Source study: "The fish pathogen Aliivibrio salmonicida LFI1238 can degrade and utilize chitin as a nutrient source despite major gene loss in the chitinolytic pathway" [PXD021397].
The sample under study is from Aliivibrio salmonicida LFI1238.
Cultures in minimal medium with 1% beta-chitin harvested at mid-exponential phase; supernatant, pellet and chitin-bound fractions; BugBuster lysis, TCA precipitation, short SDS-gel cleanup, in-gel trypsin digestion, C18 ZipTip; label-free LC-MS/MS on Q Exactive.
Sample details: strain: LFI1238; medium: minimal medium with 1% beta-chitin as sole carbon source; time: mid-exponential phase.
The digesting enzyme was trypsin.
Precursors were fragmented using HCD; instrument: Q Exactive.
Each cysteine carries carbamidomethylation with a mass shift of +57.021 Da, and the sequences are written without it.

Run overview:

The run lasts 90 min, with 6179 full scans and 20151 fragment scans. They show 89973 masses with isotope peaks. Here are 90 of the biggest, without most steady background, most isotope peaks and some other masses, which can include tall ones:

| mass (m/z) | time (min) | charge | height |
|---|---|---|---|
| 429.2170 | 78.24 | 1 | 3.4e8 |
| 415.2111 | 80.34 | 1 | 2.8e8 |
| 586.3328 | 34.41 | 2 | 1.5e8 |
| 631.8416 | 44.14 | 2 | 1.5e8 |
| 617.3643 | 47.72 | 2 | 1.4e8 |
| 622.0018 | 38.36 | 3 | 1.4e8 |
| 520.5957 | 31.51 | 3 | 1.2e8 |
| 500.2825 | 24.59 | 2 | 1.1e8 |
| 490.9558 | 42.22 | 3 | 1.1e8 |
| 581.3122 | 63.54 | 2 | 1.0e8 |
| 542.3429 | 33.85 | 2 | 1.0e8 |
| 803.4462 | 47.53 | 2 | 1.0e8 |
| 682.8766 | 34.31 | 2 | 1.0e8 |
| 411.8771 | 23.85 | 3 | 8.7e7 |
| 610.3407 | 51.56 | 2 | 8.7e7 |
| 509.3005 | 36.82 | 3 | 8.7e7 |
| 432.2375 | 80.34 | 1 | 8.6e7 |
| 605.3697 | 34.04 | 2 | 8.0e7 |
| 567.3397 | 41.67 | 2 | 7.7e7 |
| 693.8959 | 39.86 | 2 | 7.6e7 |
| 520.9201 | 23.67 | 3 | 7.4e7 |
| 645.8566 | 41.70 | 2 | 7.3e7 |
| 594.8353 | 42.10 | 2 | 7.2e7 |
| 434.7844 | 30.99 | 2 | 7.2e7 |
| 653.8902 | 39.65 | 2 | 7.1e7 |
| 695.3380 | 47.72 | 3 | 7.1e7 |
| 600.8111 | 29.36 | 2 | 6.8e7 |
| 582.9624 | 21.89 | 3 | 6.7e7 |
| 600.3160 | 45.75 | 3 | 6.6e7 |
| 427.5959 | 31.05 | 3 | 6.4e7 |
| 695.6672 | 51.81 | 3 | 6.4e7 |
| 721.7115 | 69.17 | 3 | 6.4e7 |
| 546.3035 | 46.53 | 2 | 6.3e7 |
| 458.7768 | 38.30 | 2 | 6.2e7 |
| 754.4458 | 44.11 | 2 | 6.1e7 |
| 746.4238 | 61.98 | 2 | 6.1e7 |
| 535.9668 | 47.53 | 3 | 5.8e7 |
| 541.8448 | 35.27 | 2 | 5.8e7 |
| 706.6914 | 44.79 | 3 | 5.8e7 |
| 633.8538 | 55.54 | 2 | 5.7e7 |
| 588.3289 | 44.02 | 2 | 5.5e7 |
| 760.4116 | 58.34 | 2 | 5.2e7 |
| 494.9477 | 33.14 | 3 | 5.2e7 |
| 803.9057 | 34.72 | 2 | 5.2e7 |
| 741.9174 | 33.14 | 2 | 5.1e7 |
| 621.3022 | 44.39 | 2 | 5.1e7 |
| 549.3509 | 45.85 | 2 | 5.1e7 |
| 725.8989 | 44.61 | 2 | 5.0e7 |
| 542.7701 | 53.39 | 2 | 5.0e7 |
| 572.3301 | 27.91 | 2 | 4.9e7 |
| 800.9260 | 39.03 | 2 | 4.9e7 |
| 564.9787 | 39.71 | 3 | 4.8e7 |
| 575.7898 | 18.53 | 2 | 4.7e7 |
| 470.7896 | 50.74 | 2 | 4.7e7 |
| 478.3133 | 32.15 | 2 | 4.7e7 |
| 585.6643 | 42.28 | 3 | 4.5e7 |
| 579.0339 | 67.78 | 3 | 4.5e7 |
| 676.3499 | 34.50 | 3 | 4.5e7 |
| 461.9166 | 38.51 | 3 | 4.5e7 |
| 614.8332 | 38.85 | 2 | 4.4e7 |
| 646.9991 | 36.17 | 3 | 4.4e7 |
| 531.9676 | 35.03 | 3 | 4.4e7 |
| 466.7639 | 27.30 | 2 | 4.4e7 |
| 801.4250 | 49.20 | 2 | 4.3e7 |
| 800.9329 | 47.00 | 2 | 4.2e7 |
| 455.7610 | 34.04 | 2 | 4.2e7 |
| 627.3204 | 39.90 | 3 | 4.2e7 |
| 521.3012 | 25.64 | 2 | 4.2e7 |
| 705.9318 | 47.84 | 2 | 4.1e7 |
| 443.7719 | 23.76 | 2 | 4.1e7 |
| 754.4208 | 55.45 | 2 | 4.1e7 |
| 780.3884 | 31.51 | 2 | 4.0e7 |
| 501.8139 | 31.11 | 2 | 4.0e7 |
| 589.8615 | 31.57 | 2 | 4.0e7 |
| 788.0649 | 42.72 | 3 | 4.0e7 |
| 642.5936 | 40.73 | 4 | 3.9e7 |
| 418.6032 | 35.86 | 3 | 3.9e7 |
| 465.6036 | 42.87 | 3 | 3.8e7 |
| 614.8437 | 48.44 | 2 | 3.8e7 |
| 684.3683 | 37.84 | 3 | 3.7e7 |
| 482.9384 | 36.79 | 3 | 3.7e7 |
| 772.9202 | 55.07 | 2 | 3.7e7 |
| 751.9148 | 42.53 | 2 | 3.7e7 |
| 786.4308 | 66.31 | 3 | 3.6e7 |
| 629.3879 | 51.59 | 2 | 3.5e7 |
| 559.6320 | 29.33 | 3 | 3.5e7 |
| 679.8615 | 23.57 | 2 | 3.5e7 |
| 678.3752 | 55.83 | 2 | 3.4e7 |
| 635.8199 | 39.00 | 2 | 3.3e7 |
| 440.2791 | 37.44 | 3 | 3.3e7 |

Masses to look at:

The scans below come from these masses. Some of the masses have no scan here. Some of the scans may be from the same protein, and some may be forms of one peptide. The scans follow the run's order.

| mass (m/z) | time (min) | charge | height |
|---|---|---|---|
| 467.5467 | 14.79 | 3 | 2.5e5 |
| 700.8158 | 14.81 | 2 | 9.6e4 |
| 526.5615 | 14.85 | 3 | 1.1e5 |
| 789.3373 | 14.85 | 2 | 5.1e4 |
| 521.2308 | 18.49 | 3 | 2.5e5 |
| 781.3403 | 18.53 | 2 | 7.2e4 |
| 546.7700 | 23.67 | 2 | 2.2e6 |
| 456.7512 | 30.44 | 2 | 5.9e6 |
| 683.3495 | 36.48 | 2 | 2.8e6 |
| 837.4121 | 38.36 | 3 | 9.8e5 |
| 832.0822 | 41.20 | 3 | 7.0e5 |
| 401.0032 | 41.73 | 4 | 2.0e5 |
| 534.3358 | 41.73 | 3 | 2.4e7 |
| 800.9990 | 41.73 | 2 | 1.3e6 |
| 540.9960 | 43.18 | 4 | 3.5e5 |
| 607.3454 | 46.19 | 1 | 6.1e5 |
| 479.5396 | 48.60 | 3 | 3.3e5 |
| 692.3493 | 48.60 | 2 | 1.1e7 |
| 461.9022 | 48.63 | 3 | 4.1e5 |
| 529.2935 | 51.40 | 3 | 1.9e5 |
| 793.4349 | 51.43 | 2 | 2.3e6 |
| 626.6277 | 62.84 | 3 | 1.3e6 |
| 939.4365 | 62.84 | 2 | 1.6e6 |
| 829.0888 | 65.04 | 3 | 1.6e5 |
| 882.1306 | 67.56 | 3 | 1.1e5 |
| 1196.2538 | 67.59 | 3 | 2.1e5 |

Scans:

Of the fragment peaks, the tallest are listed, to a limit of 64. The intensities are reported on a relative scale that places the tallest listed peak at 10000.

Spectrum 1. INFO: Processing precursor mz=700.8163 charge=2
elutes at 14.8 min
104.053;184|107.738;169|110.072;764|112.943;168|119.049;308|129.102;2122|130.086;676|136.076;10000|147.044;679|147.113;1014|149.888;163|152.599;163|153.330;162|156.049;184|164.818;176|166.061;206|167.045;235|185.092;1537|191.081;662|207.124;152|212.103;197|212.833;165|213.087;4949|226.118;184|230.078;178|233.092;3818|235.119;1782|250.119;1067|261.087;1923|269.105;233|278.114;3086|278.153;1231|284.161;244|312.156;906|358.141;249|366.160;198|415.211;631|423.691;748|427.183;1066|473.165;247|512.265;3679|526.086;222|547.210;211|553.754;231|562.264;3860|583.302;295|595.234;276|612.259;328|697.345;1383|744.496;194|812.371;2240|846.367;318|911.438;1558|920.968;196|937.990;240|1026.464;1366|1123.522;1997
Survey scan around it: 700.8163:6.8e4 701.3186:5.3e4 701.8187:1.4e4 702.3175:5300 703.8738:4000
Ions assigned:
| m/z | ion |
|---|---|
| 147.113 | y1 +K |
| 278.153 | y2 +M |
| 415.211 | y3 +H |
| 512.265 | y4 +P |
| 583.302 | y5 +A |
| 697.345 | y6 +N |
| 812.371 | y7 +D |
| 911.438 | y8 +V |
| 1026.464 | y9 +D |
| 1123.522 | y10 +P |
| 562.264 | y10 2+ |
| 278.114 | b2 +YN |
| 129.102 | y1-H2O |
| 130.086 | y1-NH3 |
| 553.754 | y10-NH3 2+ |
| 261.087 | b2-NH3 |
| 358.141 | b3-NH3 |
| 473.165 | b4-NH3 |
| 250.119 | a2 |
| 185.092 | int PD-CO |
| 207.124 | int PH-CO |
| 212.103 | int NP |
| 213.087 | int PD |
| 230.078 | int DN |
| 235.119 | int PH |
| 269.105 | int HM |
| 312.156 | int PDV |
| 366.160 | int PHM |
| 427.183 | int PDVD |
| 612.259 | int PDVDNA |
| 104.053 | immonium M |
| 110.072 | immonium H |
| 136.076 | immonium Y |
Best candidate: YNPDVDNAPHMK (99%)

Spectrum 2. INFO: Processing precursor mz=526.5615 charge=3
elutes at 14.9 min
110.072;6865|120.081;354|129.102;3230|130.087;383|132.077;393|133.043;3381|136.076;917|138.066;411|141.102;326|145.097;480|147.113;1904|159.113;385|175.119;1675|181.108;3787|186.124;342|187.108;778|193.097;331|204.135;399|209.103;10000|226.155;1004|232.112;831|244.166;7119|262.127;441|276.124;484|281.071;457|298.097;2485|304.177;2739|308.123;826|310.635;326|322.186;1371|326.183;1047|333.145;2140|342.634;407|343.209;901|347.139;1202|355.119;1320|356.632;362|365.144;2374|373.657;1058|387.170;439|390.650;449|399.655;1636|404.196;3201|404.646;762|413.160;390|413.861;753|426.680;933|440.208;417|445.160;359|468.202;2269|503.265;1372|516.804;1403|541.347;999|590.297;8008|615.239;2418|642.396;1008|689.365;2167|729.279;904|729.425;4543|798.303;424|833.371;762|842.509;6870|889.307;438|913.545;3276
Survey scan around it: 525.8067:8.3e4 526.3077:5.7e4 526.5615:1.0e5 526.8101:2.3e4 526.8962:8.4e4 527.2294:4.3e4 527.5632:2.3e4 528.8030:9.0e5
Ions assigned:
| m/z | ion |
|---|---|
| 147.113 | y1 +K |
| 244.166 | y2 +P |
| 404.196 | y3 +C |
| 503.265 | y4 +V |
| 590.297 | y5 +S |
| 689.365 | y6 +V |
| 298.097 | b2 +CH |
| 355.119 | b3 +G |
| 468.202 | b4 +I |
| 615.239 | b5 +M(+15.99) |
| 308.123 | b5 2+ |
| 729.279 | b6 +N |
| 365.144 | b6 2+ |
| 889.307 | b7 +C |
| 445.160 | b7 2+ |
| 129.102 | y1-H2O |
| 130.087 | y1-NH3 |
| 226.155 | y2-H2O |
| 387.170 | y3-NH3 |
| 356.632 | b6-NH3 2+ |
| 133.043 | a1 |
| 440.208 | a4 |
| 159.113 | int VS-CO |
| 187.108 | int VS |
| 347.139 | int CVS |
| 110.072 | immonium H |
Best candidate: CHGIM(+15.99)NCVSVCPK (99%)
Further peaks fit a co-eluting peptide: HAISTVVPAR [z=2] - y1 175.119, b2 209.103, b3 322.186, y3 343.209, y5 541.347, y6 642.396, y7 729.425, y8 842.509, y9 913.545

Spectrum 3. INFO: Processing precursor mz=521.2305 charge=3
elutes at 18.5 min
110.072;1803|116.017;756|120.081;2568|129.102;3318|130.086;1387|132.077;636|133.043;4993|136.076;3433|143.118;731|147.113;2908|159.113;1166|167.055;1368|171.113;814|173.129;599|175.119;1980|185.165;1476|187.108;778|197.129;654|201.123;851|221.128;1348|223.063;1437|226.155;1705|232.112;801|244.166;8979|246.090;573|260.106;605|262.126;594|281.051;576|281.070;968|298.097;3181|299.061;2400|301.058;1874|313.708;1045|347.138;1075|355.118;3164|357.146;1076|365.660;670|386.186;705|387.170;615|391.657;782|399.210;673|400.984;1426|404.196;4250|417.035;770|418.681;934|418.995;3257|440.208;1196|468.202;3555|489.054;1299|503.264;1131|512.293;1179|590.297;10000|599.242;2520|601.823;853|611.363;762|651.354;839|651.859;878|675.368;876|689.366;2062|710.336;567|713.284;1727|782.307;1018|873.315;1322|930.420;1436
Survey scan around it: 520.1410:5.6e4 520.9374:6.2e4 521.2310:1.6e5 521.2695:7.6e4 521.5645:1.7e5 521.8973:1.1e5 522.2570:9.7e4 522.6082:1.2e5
Compared with scan 2, the neutral mass is about 15.99 Da lighter. Shared peaks include scan 2's b3, b4, y1, y2, y3, y4, y5 and y6. Moved by the same mass, divided by the ion's charge: that scan's b5 to 599.242, b6 to 713.284, b6 2+ to 357.146, b7 to 873.315.
Ions assigned:
| m/z | ion |
|---|---|
| 147.113 | y1 +K |
| 244.166 | y2 +P |
| 404.196 | y3 +C |
| 503.264 | y4 +V |
| 590.297 | y5 +S |
| 689.366 | y6 +V |
| 298.097 | b2 +CH |
| 355.118 | b3 +G |
| 468.202 | b4 +I |
| 599.242 | b5 +M |
| 713.284 | b6 +N |
| 357.146 | b6 2+ |
| 873.315 | b7 +C |
| 129.102 | y1-H2O |
| 130.086 | y1-NH3 |
| 226.155 | y2-H2O |
| 386.186 | y3-H2O |
| 387.170 | y3-NH3 |
| 133.043 | a1 |
| 440.208 | a4 |
| 143.118 | int GI-CO |
| 159.113 | int VS-CO |
| 171.113 | int GI |
| 187.108 | int VS |
| 232.112 | int CV-CO |
| 246.090 | int MN |
| 260.106 | int CV |
| 347.138 | int CVS |
| 110.072 | immonium H |
Best candidate: CHGIMNCVSVCPK (99%)

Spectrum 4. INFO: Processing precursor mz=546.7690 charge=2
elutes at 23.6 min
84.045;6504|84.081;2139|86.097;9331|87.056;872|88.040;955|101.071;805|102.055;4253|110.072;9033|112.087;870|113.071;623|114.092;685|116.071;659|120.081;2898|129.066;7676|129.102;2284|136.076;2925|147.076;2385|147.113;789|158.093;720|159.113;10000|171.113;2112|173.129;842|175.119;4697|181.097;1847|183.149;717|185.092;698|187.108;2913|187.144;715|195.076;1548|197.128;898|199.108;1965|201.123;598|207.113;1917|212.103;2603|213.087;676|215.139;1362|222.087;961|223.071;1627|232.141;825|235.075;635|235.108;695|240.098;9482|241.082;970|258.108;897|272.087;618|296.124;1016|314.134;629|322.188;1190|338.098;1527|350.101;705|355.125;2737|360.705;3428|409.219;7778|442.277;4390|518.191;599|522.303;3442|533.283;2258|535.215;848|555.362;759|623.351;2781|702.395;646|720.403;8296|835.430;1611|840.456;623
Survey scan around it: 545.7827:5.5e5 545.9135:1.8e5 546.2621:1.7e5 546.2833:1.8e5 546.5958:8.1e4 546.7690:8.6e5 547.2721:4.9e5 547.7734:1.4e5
Ions assigned:
| m/z | ion |
|---|---|
| 175.119 | y1 +R |
| 322.188 | y2 +F |
| 409.219 | y3 +S |
| 522.303 | y4 +I |
| 623.351 | y5 +T |
| 720.403 | y6 +P |
| 360.705 | y6 2+ |
| 835.430 | y7 +D |
| 258.108 | b2 +EQ |
| 158.093 | y1-NH3 |
| 702.395 | y6-H2O |
| 240.098 | b2-H2O |
| 241.082 | b2-NH3 |
| 355.125 | b3-H2O |
| 102.055 | a1 |
| 171.113 | int PT-CO |
| 173.129 | int IS-CO |
| 181.097 | int PT-H2O |
| 185.092 | int DP-CO |
| 187.144 | int TI-CO |
| 197.128 | int TI-H2O |
| 199.108 | int PT |
| 201.123 | int IS |
| 207.113 | int SF-CO |
| 213.087 | int DP |
| 215.139 | int TI |
| 235.108 | int SF |
| 296.124 | int DPT-H2O |
| 314.134 | int DPT |
| 84.045 | immonium E-H2O |
| 86.097 | immonium L/I |
| 88.040 | immonium D |
| 101.071 | immonium Q |
| 112.087 | immonium R-NH3 |
| 120.081 | immonium F |
Best candidate: EQDPTISFR (99%)

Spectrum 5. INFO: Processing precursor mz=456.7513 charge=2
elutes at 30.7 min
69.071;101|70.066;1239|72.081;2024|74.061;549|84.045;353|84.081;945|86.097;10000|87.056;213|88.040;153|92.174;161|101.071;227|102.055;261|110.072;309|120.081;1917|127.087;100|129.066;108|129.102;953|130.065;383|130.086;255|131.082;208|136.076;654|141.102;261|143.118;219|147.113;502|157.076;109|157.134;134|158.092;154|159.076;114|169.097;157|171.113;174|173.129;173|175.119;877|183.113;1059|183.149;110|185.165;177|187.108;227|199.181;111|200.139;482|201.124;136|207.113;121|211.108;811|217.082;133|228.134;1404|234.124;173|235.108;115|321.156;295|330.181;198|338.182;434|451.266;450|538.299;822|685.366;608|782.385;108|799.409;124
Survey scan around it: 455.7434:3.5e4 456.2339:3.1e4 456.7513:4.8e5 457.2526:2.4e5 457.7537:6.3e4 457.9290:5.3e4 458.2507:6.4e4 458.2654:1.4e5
Ions assigned:
| m/z | ion |
|---|---|
| 175.119 | y1 +R |
| 338.182 | y2 +Y |
| 451.266 | y3 +I |
| 538.299 | y4 +S |
| 685.366 | y5 +F |
| 799.409 | y6 +N |
| 228.134 | b2 +LN |
| 158.092 | y1-NH3 |
| 321.156 | y2-NH3 |
| 782.385 | y6-NH3 |
| 211.108 | b2-NH3 |
| 200.139 | a2 |
| 173.129 | int SI-CO |
| 183.113 | int SI-H2O |
| 201.124 | int SI |
| 207.113 | int FS-CO |
| 235.108 | int FS |
| 86.097 | immonium L/I |
| 87.056 | immonium N |
| 120.081 | immonium F |
| 136.076 | immonium Y |
Best candidate: LNFSIYR (99%)

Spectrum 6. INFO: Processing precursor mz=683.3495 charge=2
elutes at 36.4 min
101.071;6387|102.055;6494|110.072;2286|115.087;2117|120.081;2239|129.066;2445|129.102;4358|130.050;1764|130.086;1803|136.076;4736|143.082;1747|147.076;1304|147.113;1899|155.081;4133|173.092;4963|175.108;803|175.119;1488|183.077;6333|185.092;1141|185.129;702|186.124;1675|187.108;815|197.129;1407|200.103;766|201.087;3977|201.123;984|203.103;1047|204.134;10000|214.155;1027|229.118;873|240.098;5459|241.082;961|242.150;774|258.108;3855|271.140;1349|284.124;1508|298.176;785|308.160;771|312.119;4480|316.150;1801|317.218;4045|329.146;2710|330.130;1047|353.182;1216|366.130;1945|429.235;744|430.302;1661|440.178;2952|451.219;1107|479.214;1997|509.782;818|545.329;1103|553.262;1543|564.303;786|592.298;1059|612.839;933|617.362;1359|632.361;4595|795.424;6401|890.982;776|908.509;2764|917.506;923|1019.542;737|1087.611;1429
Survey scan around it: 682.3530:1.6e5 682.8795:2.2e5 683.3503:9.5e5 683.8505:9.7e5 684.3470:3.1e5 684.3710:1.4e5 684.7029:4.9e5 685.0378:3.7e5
Ions assigned:
| m/z | ion |
|---|---|
| 147.113 | y1 +K |
| 204.134 | y2 +G |
| 317.218 | y3 +I |
| 430.302 | y4 +L |
| 545.329 | y5 +D |
| 632.361 | y6 +S |
| 795.424 | y7 +Y |
| 908.509 | y8 +L |
| 201.087 | b2 +EA |
| 330.130 | b3 +E |
| 129.102 | y1-H2O |
| 130.086 | y1-NH3 |
| 186.124 | y2-H2O |
| 187.108 | y2-NH3 |
| 1019.542 | y9-NH3 |
| 509.782 | y9-H2O 2+ |
| 183.077 | b2-H2O |
| 312.119 | b3-H2O |
| 440.178 | b4-H2O |
| 553.262 | b5-H2O |
| 102.055 | a1 |
| 173.092 | a2 |
| 201.123 | int DL-CO |
| 214.155 | int QL-CO |
| 229.118 | int DL |
| 240.098 | int EQ-H2O |
| 242.150 | int QL |
| 258.108 | int EQ |
| 316.150 | int SDL |
| 329.146 | int AEQ |
| 366.130 | int YSD |
| 429.235 | int SDLI |
| 479.214 | int LYSD |
| 101.071 | immonium Q |
| 136.076 | immonium Y |
Best candidate: EAEQLYSDLIGK (99%)

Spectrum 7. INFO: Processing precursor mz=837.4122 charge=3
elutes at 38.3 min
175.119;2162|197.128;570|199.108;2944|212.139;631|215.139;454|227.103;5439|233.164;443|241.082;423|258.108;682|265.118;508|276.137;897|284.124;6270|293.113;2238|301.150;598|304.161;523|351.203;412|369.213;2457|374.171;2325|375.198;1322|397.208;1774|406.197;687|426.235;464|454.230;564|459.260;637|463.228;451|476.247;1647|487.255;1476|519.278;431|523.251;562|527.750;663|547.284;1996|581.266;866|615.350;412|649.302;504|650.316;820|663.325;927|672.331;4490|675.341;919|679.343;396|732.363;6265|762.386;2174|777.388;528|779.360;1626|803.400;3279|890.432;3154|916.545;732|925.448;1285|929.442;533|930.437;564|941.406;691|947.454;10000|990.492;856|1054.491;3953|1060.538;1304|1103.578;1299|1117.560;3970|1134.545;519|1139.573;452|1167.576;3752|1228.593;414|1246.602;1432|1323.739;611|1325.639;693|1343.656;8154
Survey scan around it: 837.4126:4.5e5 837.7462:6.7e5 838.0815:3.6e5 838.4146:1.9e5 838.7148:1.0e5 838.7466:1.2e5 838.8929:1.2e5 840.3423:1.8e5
Ions assigned:
| m/z | ion |
|---|---|
| 175.119 | y1 +R |
| 304.161 | y2 +E |
| 375.198 | y3 +A |
| 476.247 | y4 +T |
| 547.284 | y5 +A |
| 675.341 | y6 +Q |
| 732.363 | y7 +G |
| 803.400 | y8 +A |
| 890.432 | y9 +S |
| 947.454 | y10 +G |
| 1060.538 | y11 +L |
| 1117.560 | y12 +G |
| 1246.602 | y13 +E |
| 1343.656 | y14 +P |
| 672.331 | y14 2+ |
| 276.137 | b2 +M(+15.99)K |
| 649.302 | b5 +PEF |
| 762.386 | b6 +I |
| 925.448 | b7 +Y |
| 463.228 | b7 2+ |
| 1054.491 | b8 +E |
| 527.750 | b8 2+ |
| 1167.576 | b9 +I |
| 929.442 | y10-H2O |
| 1228.593 | y13-H2O |
| 1325.639 | y14-H2O |
| 663.325 | y14-H2O 2+ |
| 212.139 | b2-CH4SO |
| 990.492 | b8-CH4SO |
| 1103.578 | b9-CH4SO |
| 1139.573 | a9 |
| 199.108 | int PE-CO |
| 227.103 | int PE |
| 265.118 | int YE-CO |
| 284.124 | int PEG |
| 293.113 | int YE |
| 301.150 | int QAT |
| 374.171 | int PEF |
| 397.208 | int IPEG |
| 406.197 | int IYE |
| 454.230 | int PEGLG |
| 487.255 | int PEFI |
| 519.278 | int IYEI |
| 650.316 | int PEFIY |
| 779.360 | int PEFIYE |
Best candidate: M(+15.99)KPEFIYEIPEGLGSAGQATAER (99%)

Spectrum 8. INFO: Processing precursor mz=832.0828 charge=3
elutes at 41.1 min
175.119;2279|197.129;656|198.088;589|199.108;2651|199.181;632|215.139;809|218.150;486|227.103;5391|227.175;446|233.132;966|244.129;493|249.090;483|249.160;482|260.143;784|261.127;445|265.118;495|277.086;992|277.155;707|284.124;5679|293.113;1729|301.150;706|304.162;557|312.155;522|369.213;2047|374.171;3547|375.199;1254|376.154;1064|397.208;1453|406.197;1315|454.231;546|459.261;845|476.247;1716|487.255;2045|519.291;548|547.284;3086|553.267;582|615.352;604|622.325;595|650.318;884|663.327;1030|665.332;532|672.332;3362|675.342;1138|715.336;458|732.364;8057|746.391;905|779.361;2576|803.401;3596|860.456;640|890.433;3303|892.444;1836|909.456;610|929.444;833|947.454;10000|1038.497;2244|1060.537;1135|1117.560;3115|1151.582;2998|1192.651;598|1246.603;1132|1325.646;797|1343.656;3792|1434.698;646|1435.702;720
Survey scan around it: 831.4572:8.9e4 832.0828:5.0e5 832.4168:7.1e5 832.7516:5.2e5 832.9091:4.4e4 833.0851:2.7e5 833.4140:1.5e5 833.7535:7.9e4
Against scan 7, this peptide measures about 15.99 Da lighter. The peaks in common include that scan's y8, y9, y10, y11, y12, y13, y14 and y14 2+. Moved by the same mass: that scan's b2 to 260.143, b6 to 746.391, b7 to 909.456, b8 to 1038.497, b9 to 1151.582.
Ions assigned:
| m/z | ion |
|---|---|
| 175.119 | y1 +R |
| 304.162 | y2 +E |
| 375.199 | y3 +A |
| 476.247 | y4 +T |
| 547.284 | y5 +A |
| 675.342 | y6 +Q |
| 732.364 | y7 +G |
| 803.401 | y8 +A |
| 890.433 | y9 +S |
| 947.454 | y10 +G |
| 1060.537 | y11 +L |
| 1117.560 | y12 +G |
| 1246.603 | y13 +E |
| 1343.656 | y14 +P |
| 672.332 | y14 2+ |
| 260.143 | b2 +MK |
| 746.391 | b6 |
| 909.456 | b7 +Y |
| 1038.497 | b8 +E |
| 1151.582 | b9 +I |
| 1434.698 | b12 +PEG |
| 715.336 | y7-NH3 |
| 929.444 | y10-H2O |
| 1325.646 | y14-H2O |
| 663.327 | y14-H2O 2+ |
| 199.108 | int PE-CO |
| 227.103 | int PE |
| 244.129 | int ATA |
| 249.160 | int IY-CO |
| 265.118 | int YE-CO |
| 277.155 | int IY |
| 284.124 | int PEG |
| 293.113 | int YE |
| 301.150 | int QAT |
| 374.171 | int PEF |
| 397.208 | int IPEG |
| 406.197 | int IYE |
| 454.231 | int PEGLG |
| 487.255 | int PEFI |
| 553.267 | int EFIY |
| 650.318 | int PEFIY |
| 779.361 | int PEFIYE |
| 1435.702 | b12 isotope |
Best candidate: MKPEFIYEIPEGLGSAGQATAER (99%)

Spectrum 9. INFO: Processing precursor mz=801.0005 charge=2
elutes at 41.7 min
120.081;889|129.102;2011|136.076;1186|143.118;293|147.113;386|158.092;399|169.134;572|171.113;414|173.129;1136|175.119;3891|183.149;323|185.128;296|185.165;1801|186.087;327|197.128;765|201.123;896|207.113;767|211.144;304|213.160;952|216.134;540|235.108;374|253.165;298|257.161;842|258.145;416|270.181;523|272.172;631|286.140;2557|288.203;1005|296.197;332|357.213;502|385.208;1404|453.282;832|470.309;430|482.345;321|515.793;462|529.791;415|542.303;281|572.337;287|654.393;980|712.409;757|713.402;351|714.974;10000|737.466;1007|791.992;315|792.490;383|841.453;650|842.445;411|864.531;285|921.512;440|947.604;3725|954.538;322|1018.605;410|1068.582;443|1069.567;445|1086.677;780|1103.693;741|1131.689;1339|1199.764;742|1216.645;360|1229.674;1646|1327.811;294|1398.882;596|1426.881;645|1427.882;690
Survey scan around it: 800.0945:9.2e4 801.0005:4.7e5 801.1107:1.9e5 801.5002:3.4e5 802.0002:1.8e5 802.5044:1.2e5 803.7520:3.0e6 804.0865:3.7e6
Ions assigned:
| m/z | ion |
|---|---|
| 175.119 | y1 +R |
| 470.309 | y4 +PVV |
| 737.466 | y7 +PGL |
| 947.604 | y9 +PL |
| 714.974 | y13 2+ |
| 286.140 | b3 +GDL |
| 385.208 | b4 +V |
| 654.393 | b6 +IR |
| 864.531 | b8 +PL |
| 1018.605 | b10 +PG |
| 1131.689 | b11 +L |
| 1327.811 | b13 +PV |
| 1426.881 | b14 +V |
| 158.092 | y1-NH3 |
| 257.161 | y2-NH3 |
| 453.282 | y4-NH3 |
| 1086.677 | y10-NH3 |
| 1199.764 | y11-NH3 |
| 258.145 | a3 |
| 357.213 | a4 |
| 1103.693 | a11 |
| 1398.882 | a14 |
| 791.992 | precursor-H2O 2+ |
| 792.490 | precursor-NH3 2+ |
| 143.118 | int GL-CO |
| 169.134 | int PV-CO |
| 171.113 | int GL |
| 183.149 | int PL-CO |
| 185.165 | int LV-CO |
| 197.128 | int PV |
| 211.144 | int PL |
| 213.160 | int LV |
| 296.197 | int PVV |
| 482.345 | int LVIR |
| 1427.882 | b14 isotope |
Best candidate: GDLVIRPLPGLPVVR (99%)

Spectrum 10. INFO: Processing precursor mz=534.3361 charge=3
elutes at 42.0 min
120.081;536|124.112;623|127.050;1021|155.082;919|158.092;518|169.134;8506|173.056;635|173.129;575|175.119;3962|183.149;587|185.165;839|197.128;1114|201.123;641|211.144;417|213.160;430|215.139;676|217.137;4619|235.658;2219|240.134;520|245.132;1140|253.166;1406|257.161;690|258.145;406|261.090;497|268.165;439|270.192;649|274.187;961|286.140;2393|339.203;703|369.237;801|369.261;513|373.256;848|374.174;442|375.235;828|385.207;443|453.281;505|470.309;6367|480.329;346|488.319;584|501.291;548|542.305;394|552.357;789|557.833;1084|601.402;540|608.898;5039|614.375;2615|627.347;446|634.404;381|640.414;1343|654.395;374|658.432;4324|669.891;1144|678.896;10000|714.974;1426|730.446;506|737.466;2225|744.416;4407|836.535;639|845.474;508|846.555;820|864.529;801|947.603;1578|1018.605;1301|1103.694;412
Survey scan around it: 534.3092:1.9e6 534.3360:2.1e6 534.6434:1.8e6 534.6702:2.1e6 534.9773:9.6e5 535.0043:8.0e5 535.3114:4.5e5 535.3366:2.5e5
Same neutral mass as scan 9, in a different charge state and at about the same time. Shared peaks include scan 9's b6, b8, b10, y1, y4, y7, y9 and y13 2+.
Ions assigned:
| m/z | ion |
|---|---|
| 175.119 | y1 +R |
| 274.187 | y2 +V |
| 373.256 | y3 +V |
| 470.309 | y4 +P |
| 235.658 | y4 2+ |
| 640.414 | y6 +GL |
| 737.466 | y7 +P |
| 369.237 | y7 2+ |
| 947.603 | y9 +PL |
| 552.357 | y10 2+ +R |
| 608.898 | y11 2+ +I |
| 658.432 | y12 2+ +V |
| 714.974 | y13 2+ +L |
| 173.056 | b2 +GD |
| 286.140 | b3 +L |
| 385.207 | b4 +V |
| 654.395 | b6 +IR |
| 864.529 | b8 +PL |
| 1018.605 | b10 +PG |
| 158.092 | y1-NH3 |
| 257.161 | y2-NH3 |
| 453.281 | y4-NH3 |
| 501.291 | b10-NH3 2+ |
| 557.833 | b11-NH3 2+ |
| 258.145 | a3 |
| 836.535 | a8 |
| 155.082 | int PG |
| 169.134 | int PV-CO |
| 183.149 | int PL-CO |
| 185.165 | int LV-CO |
| 197.128 | int PV |
| 211.144 | int PL |
| 213.160 | int LV |
| 268.165 | int LPG |
| 270.192 | int IR |
| 369.261 | int VIR |
| 480.329 | int IRPL |
Best candidate: GDLVIRPLPGLPVVR (99%)
Further peaks fit a co-eluting peptide: LMEIIRDELITVR [z=3] - b2 245.132, b3 374.174, y3 375.235, y4 488.319, y5 601.402, y6 730.446, y7 845.474

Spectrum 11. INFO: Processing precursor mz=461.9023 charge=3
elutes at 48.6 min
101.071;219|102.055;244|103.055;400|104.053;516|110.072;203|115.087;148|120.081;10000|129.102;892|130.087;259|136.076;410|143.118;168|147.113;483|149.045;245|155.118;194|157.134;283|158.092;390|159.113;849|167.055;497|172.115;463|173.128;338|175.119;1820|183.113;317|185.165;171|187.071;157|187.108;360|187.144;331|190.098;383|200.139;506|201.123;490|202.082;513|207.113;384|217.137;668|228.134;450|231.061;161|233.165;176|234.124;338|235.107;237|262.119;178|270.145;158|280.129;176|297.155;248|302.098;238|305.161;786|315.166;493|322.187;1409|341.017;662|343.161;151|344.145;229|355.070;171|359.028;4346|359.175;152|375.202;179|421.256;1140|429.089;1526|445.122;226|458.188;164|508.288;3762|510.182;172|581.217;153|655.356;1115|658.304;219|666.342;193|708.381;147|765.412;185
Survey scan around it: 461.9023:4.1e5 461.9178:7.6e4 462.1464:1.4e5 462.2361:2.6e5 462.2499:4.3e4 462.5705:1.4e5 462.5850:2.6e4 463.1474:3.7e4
Ions assigned:
| m/z | ion |
|---|---|
| 175.119 | y1 +R |
| 322.187 | y2 +F |
| 421.256 | y3 +V |
| 508.288 | y4 +S |
| 655.356 | y5 +F |
| 201.123 | b2 +LS |
| 315.166 | b3 +N |
| 658.304 | b6 +LDD |
| 158.092 | y1-NH3 |
| 305.161 | y2-NH3 |
| 708.381 | y6-H2O |
| 183.113 | b2-H2O |
| 297.155 | b3-H2O |
| 173.128 | a2 |
| 159.113 | int SV-CO |
| 187.071 | int DA |
| 187.108 | int SV |
| 200.139 | int NL-CO |
| 202.082 | int SN |
| 207.113 | int FS-CO |
| 228.134 | int NL |
| 231.061 | int DD |
| 235.107 | int FS |
| 302.098 | int DDA |
| 343.161 | int NLD |
| 344.145 | int LDD |
| 458.188 | int NLDD |
| 120.081 | immonium F |
Best candidate: LSNLDDAFSVFR (99%)

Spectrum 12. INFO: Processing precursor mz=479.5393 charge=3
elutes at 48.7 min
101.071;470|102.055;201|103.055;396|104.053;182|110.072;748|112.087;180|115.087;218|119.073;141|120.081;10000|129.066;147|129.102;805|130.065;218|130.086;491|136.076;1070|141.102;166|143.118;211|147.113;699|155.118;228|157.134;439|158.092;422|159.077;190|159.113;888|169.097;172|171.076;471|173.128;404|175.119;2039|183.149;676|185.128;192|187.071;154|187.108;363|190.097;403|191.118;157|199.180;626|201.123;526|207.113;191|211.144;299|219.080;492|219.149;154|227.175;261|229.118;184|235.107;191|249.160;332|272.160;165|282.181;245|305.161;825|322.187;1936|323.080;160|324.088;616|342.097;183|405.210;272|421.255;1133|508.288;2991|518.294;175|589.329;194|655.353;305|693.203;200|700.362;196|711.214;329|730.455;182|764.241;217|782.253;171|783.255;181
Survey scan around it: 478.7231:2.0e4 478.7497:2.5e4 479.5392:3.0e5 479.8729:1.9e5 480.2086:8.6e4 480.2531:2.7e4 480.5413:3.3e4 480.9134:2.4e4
Compared with scan 11, the neutral mass is about 52.91 Da heavier. Shared peaks include scan 11's b2, y1, y2, y3, y4 and y5. Shifted by that mass: that scan's b6 to 711.214.
Ions assigned:
| m/z | ion |
|---|---|
| 175.119 | y1 +R |
| 322.187 | y2 +F |
| 421.255 | y3 +V |
| 508.288 | y4 +S |
| 655.353 | y5 +F |
| 201.123 | b2 +LS |
| 711.214 | b6 |
| 782.253 | b7 +A |
| 158.092 | y1-NH3 |
| 305.161 | y2-NH3 |
| 693.203 | b6-H2O |
| 764.241 | b7-H2O |
| 173.128 | a2 |
| 159.077 | int DA-CO |
| 159.113 | int SV-CO |
| 169.097 | int SV-H2O |
| 187.071 | int DA |
| 187.108 | int SV |
| 207.113 | int FS-CO |
| 235.107 | int FS |
| 405.210 | int AFSV |
| 112.087 | immonium R-NH3 |
| 120.081 | immonium F |
Best candidate: LSNLDDAFSVFR plus an iron(III) ion in place of three protons (+52.911 Da), site not determined (90%)

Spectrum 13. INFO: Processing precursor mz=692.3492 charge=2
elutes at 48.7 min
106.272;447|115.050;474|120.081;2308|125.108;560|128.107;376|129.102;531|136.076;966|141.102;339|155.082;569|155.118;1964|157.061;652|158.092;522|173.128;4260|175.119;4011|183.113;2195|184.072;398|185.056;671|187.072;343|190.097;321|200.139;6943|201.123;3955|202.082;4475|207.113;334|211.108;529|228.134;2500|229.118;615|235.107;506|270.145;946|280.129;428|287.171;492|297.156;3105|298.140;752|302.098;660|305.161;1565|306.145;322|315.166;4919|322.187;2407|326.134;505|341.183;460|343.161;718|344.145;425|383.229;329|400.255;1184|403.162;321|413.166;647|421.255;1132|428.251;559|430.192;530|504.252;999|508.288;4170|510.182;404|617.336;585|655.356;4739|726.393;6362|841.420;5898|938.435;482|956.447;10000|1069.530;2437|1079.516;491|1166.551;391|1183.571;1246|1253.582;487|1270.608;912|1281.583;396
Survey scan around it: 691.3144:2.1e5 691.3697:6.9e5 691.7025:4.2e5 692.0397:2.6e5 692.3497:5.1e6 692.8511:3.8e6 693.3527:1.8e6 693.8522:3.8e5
Same neutral mass as scan 11, at another charge and at about the same time. The peaks in common include scan 11's b2, b3, y1, y2, y3, y4 and y5.
Ions assigned:
| m/z | ion |
|---|---|
| 175.119 | y1 +R |
| 322.187 | y2 +F |
| 421.255 | y3 +V |
| 508.288 | y4 +S |
| 655.356 | y5 +F |
| 726.393 | y6 +A |
| 841.420 | y7 +D |
| 956.447 | y8 +D |
| 1069.530 | y9 +L |
| 1183.571 | y10 +N |
| 1270.608 | y11 +S |
| 201.123 | b2 +LS |
| 315.166 | b3 +N |
| 428.251 | b4 +L |
| 158.092 | y1-NH3 |
| 305.161 | y2-NH3 |
| 938.435 | y8-H2O |
| 1166.551 | y10-NH3 |
| 1253.582 | y11-NH3 |
| 183.113 | b2-H2O |
| 297.156 | b3-H2O |
| 298.140 | b3-NH3 |
| 173.128 | a2 |
| 287.171 | a3 |
| 400.255 | a4 |
| 184.072 | int SN-H2O |
| 187.072 | int DA |
| 200.139 | int NL-CO |
| 202.082 | int SN |
| 207.113 | int FS-CO |
| 228.134 | int NL |
| 229.118 | int LD |
| 235.107 | int FS |
| 302.098 | int DDA |
| 306.145 | int AFS |
| 343.161 | int NLD |
| 344.145 | int LDD |
| 430.192 | int SNLD |
| 120.081 | immonium F |
Best candidate: LSNLDDAFSVFR (99%)

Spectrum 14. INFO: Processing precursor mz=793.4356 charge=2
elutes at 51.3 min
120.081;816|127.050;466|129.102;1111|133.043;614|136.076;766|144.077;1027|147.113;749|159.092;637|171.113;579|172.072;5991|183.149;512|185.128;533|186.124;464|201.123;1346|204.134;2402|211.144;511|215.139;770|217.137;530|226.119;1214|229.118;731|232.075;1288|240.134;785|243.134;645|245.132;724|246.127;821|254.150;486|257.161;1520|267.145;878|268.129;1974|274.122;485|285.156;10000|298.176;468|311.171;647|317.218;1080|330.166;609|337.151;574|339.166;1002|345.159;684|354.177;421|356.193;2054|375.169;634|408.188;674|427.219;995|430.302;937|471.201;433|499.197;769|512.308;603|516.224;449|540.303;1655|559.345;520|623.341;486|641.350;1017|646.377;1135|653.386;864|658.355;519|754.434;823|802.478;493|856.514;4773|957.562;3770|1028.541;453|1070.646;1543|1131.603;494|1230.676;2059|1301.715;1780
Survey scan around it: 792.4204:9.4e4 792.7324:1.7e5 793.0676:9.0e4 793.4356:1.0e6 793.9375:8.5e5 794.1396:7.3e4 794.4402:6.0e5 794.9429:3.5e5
Ions assigned:
| m/z | ion |
|---|---|
| 147.113 | y1 +K |
| 204.134 | y2 +G |
| 317.218 | y3 +I |
| 430.302 | y4 +L |
| 559.345 | y5 +E |
| 646.377 | y6 +S |
| 856.514 | y8 +PL |
| 957.562 | y9 +T |
| 1070.646 | y10 +I |
| 1230.676 | y11 +C |
| 1301.715 | y12 +A |
| 172.072 | b2 +NG |
| 285.156 | b3 +L |
| 356.193 | b4 +A |
| 516.224 | b5 +C |
| 129.102 | y1-H2O |
| 186.124 | y2-H2O |
| 267.145 | b3-H2O |
| 268.129 | b3-NH3 |
| 339.166 | b4-NH3 |
| 499.197 | b5-NH3 |
| 144.077 | a2 |
| 257.161 | a3 |
| 171.113 | int GL |
| 183.149 | int PL-CO |
| 185.128 | int LA |
| 201.123 | int LS |
| 211.144 | int PL |
| 215.139 | int IT |
| 232.075 | int AC |
| 243.134 | int EL |
| 246.127 | int CI-CO |
| 274.122 | int CI |
| 298.176 | int PLS |
| 330.166 | int LSE |
| 345.159 | int LAC |
| 375.169 | int CIT |
| 427.219 | int PLSE |
| 540.303 | int PLSEL |
| 653.386 | int PLSELI |
| 133.043 | immonium C(cam) |
Best candidate: NGLACITPLSELIGK (99%)

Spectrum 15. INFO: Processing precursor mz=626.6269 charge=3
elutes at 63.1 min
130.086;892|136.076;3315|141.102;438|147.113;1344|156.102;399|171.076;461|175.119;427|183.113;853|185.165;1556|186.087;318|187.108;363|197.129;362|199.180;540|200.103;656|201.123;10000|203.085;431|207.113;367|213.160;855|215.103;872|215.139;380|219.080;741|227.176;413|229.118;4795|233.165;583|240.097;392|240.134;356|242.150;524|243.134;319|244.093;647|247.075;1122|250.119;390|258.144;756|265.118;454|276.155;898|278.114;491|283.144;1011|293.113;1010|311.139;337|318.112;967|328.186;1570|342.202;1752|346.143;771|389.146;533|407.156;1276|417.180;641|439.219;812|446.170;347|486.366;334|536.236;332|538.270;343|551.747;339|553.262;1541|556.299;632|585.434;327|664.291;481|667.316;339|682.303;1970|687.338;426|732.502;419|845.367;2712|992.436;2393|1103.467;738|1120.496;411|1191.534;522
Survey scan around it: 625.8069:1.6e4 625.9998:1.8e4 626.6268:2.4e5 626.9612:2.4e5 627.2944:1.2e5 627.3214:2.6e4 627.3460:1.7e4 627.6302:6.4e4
Ions assigned:
| m/z | ion |
|---|---|
| 147.113 | y1 +K |
| 276.155 | y2 +E |
| 439.219 | y3 +Y |
| 553.262 | y4 +N |
| 682.303 | y5 +E |
| 845.367 | y6 +Y |
| 992.436 | y7 +F |
| 1120.496 | y8 +Q |
| 1191.534 | y9 +A |
| 229.118 | b2 +DL |
| 342.202 | b3 +I |
| 556.299 | b5 +VD |
| 687.338 | b6 +M |
| 130.086 | y1-NH3 |
| 258.144 | y2-H2O |
| 536.236 | y4-NH3 |
| 664.291 | y5-H2O |
| 1103.467 | y8-NH3 |
| 551.747 | y8-H2O 2+ |
| 201.123 | a2 |
| 185.165 | int IV-CO |
| 187.108 | int VD-CO |
| 199.180 | int LI-CO |
| 200.103 | int AQ |
| 203.085 | int MA |
| 213.160 | int IV |
| 215.103 | int VD |
| 219.080 | int DM-CO |
| 227.176 | int LI |
| 244.093 | int EN |
| 247.075 | int DM |
| 250.119 | int NY-CO |
| 265.118 | int YE-CO |
| 278.114 | int NY |
| 283.144 | int FY-CO |
| 293.113 | int YE |
| 311.139 | int FY |
| 318.112 | int DMA |
| 328.186 | int IVD |
| 346.143 | int VDM |
| 389.146 | int YEN-H2O |
| 407.156 | int YEN |
| 417.180 | int VDMA |
| 446.170 | int DMAQ |
| 136.076 | immonium Y |
Best candidate: DLIVDMAQFYENYEK (99%)

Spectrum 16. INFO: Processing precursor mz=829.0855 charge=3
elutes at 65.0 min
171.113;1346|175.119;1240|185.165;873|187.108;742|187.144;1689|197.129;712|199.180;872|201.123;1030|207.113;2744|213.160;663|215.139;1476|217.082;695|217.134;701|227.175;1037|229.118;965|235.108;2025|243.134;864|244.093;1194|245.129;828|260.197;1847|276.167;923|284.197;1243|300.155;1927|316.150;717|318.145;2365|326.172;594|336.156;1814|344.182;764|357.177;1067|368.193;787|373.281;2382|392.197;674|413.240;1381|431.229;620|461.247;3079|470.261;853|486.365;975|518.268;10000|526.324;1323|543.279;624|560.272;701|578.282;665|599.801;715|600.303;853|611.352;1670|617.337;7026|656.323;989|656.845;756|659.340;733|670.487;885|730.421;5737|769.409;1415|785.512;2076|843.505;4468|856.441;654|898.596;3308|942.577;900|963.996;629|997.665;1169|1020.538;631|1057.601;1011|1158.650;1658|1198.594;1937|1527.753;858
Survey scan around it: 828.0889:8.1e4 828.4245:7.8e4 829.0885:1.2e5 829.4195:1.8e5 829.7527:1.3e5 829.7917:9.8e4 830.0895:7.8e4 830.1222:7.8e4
Ions assigned:
| m/z | ion |
|---|---|
| 260.197 | y2 +LK |
| 373.281 | y3 +L |
| 187.144 | y3 2+ |
| 486.365 | y4 +I |
| 670.487 | y6 +AL |
| 785.512 | y7 +D |
| 898.596 | y8 +L |
| 997.665 | y9 +V |
| 235.108 | b2 +AY |
| 336.156 | b3 +T |
| 578.282 | b5 +LE |
| 1198.594 | y21-H2O 2+ |
| 318.145 | b3-H2O |
| 431.229 | b4-H2O |
| 560.272 | b5-H2O |
| 659.340 | b6-H2O |
| 207.113 | a2 |
| 300.155 | int LDA |
| 326.172 | int TLE-H2O |
| 344.182 | int TLE |
| 413.240 | int LDAL |
Best candidate: AYTLEVEEGSDM(+15.99)M(+15.99)VLDALILLK (90%)

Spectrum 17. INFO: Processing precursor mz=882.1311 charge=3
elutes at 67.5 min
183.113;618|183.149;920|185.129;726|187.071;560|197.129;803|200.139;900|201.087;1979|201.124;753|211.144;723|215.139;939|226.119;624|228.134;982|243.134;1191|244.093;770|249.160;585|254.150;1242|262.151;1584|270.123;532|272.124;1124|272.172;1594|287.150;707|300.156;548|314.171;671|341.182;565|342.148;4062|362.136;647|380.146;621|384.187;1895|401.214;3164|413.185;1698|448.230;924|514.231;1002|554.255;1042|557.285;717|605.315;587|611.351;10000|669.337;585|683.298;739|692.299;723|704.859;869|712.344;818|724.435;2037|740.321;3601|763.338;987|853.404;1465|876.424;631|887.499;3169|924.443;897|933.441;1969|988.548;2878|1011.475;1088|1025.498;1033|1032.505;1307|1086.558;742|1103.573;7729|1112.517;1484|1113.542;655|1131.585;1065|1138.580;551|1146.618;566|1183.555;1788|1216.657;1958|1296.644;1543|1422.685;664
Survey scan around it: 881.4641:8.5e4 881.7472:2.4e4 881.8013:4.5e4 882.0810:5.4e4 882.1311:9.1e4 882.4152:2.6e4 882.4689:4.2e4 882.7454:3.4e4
Ions assigned: no assignments
Best candidate: no reliable match

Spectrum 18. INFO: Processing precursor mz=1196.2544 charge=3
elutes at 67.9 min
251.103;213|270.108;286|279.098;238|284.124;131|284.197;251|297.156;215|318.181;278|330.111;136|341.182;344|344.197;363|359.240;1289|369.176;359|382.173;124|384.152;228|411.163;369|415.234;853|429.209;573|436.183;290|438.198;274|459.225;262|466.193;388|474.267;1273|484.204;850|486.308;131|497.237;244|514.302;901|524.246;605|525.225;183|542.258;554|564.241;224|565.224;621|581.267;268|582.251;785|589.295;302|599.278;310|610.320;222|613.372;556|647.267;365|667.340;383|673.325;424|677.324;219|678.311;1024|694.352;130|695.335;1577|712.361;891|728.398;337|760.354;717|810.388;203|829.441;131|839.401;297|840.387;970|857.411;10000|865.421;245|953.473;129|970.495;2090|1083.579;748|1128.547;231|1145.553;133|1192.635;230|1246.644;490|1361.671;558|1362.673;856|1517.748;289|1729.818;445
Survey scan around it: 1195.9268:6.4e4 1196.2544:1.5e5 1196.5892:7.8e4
Ions assigned: no assignments
Best candidate: unassigned
Part of the spectrum fits: EANNLGIPVFAVVDTNSNPDGVDYIIPGNDDAIR [z=3] - y3 359.240, y4 474.267, b5 542.258, y5 589.295, b6 599.278, b7 712.361, y7 760.354, y8 857.411, y9 970.495, y10 1083.579, y11 1246.644, y12 1361.671

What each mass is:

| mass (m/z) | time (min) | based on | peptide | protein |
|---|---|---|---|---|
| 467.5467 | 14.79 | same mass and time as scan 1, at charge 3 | YNPDVDNAPHMK | sdhB |
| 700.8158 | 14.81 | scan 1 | YNPDVDNAPHMK | sdhB |
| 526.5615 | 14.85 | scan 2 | CHGIM(+15.99)NCVSVCPK | sdhB |
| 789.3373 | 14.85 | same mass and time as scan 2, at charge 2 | CHGIM(+15.99)NCVSVCPK | sdhB |
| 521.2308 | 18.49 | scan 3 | CHGIMNCVSVCPK | sdhB |
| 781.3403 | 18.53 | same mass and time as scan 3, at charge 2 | CHGIMNCVSVCPK | sdhB |
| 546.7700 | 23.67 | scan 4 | EQDPTISFR | sdhB |
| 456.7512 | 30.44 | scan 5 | LNFSIYR | sdhB |
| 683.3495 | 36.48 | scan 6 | EAEQLYSDLIGK | Uncharacterized protein (B6ERD0) |
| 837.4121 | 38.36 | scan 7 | M(+15.99)KPEFIYEIPEGLGSAGQATAER | Uncharacterized protein (B6ERD0) |
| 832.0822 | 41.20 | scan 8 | MKPEFIYEIPEGLGSAGQATAER | Uncharacterized protein (B6ERD0) |
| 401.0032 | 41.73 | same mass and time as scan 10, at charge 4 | GDLVIRPLPGLPVVR | sdhB |
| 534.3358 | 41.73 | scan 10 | GDLVIRPLPGLPVVR | sdhB |
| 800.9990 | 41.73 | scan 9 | GDLVIRPLPGLPVVR | sdhB |
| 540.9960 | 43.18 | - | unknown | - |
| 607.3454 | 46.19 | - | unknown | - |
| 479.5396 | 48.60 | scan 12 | LSNLDDAFSVFR plus an iron(III) ion in place of three protons (+52.911 Da), site not determined | sdhB |
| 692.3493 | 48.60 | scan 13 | LSNLDDAFSVFR | sdhB |
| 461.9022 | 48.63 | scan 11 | LSNLDDAFSVFR | sdhB |
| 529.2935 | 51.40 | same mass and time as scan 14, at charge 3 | NGLACITPLSELIGK | sdhB |
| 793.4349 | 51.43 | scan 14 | NGLACITPLSELIGK | sdhB |
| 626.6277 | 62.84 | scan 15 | DLIVDMAQFYENYEK | sdhB |
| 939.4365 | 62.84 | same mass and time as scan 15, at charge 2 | DLIVDMAQFYENYEK | sdhB |
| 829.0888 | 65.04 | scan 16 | AYTLEVEEGSDM(+15.99)M(+15.99)VLDALILLK | sdhB |
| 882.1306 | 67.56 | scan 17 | unknown | - |
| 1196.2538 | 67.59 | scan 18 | unknown | - |

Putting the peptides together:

- Scans 1, 2, 3, 4, 5, 9, 10, 11, 12, 13, 14, 15 and 16: 9 peptides of Succinate dehydrogenase iron-sulfur subunit (sdhB, B6EHV3). These scans cover residues 3-52, 71-115 and 193-217 of its 237 residues.
- Scans 6, 7 and 8: 2 peptides of Uncharacterized protein (VSAL_II0509, B6ERD0). These scans cover residues 16-50 of its 81 residues.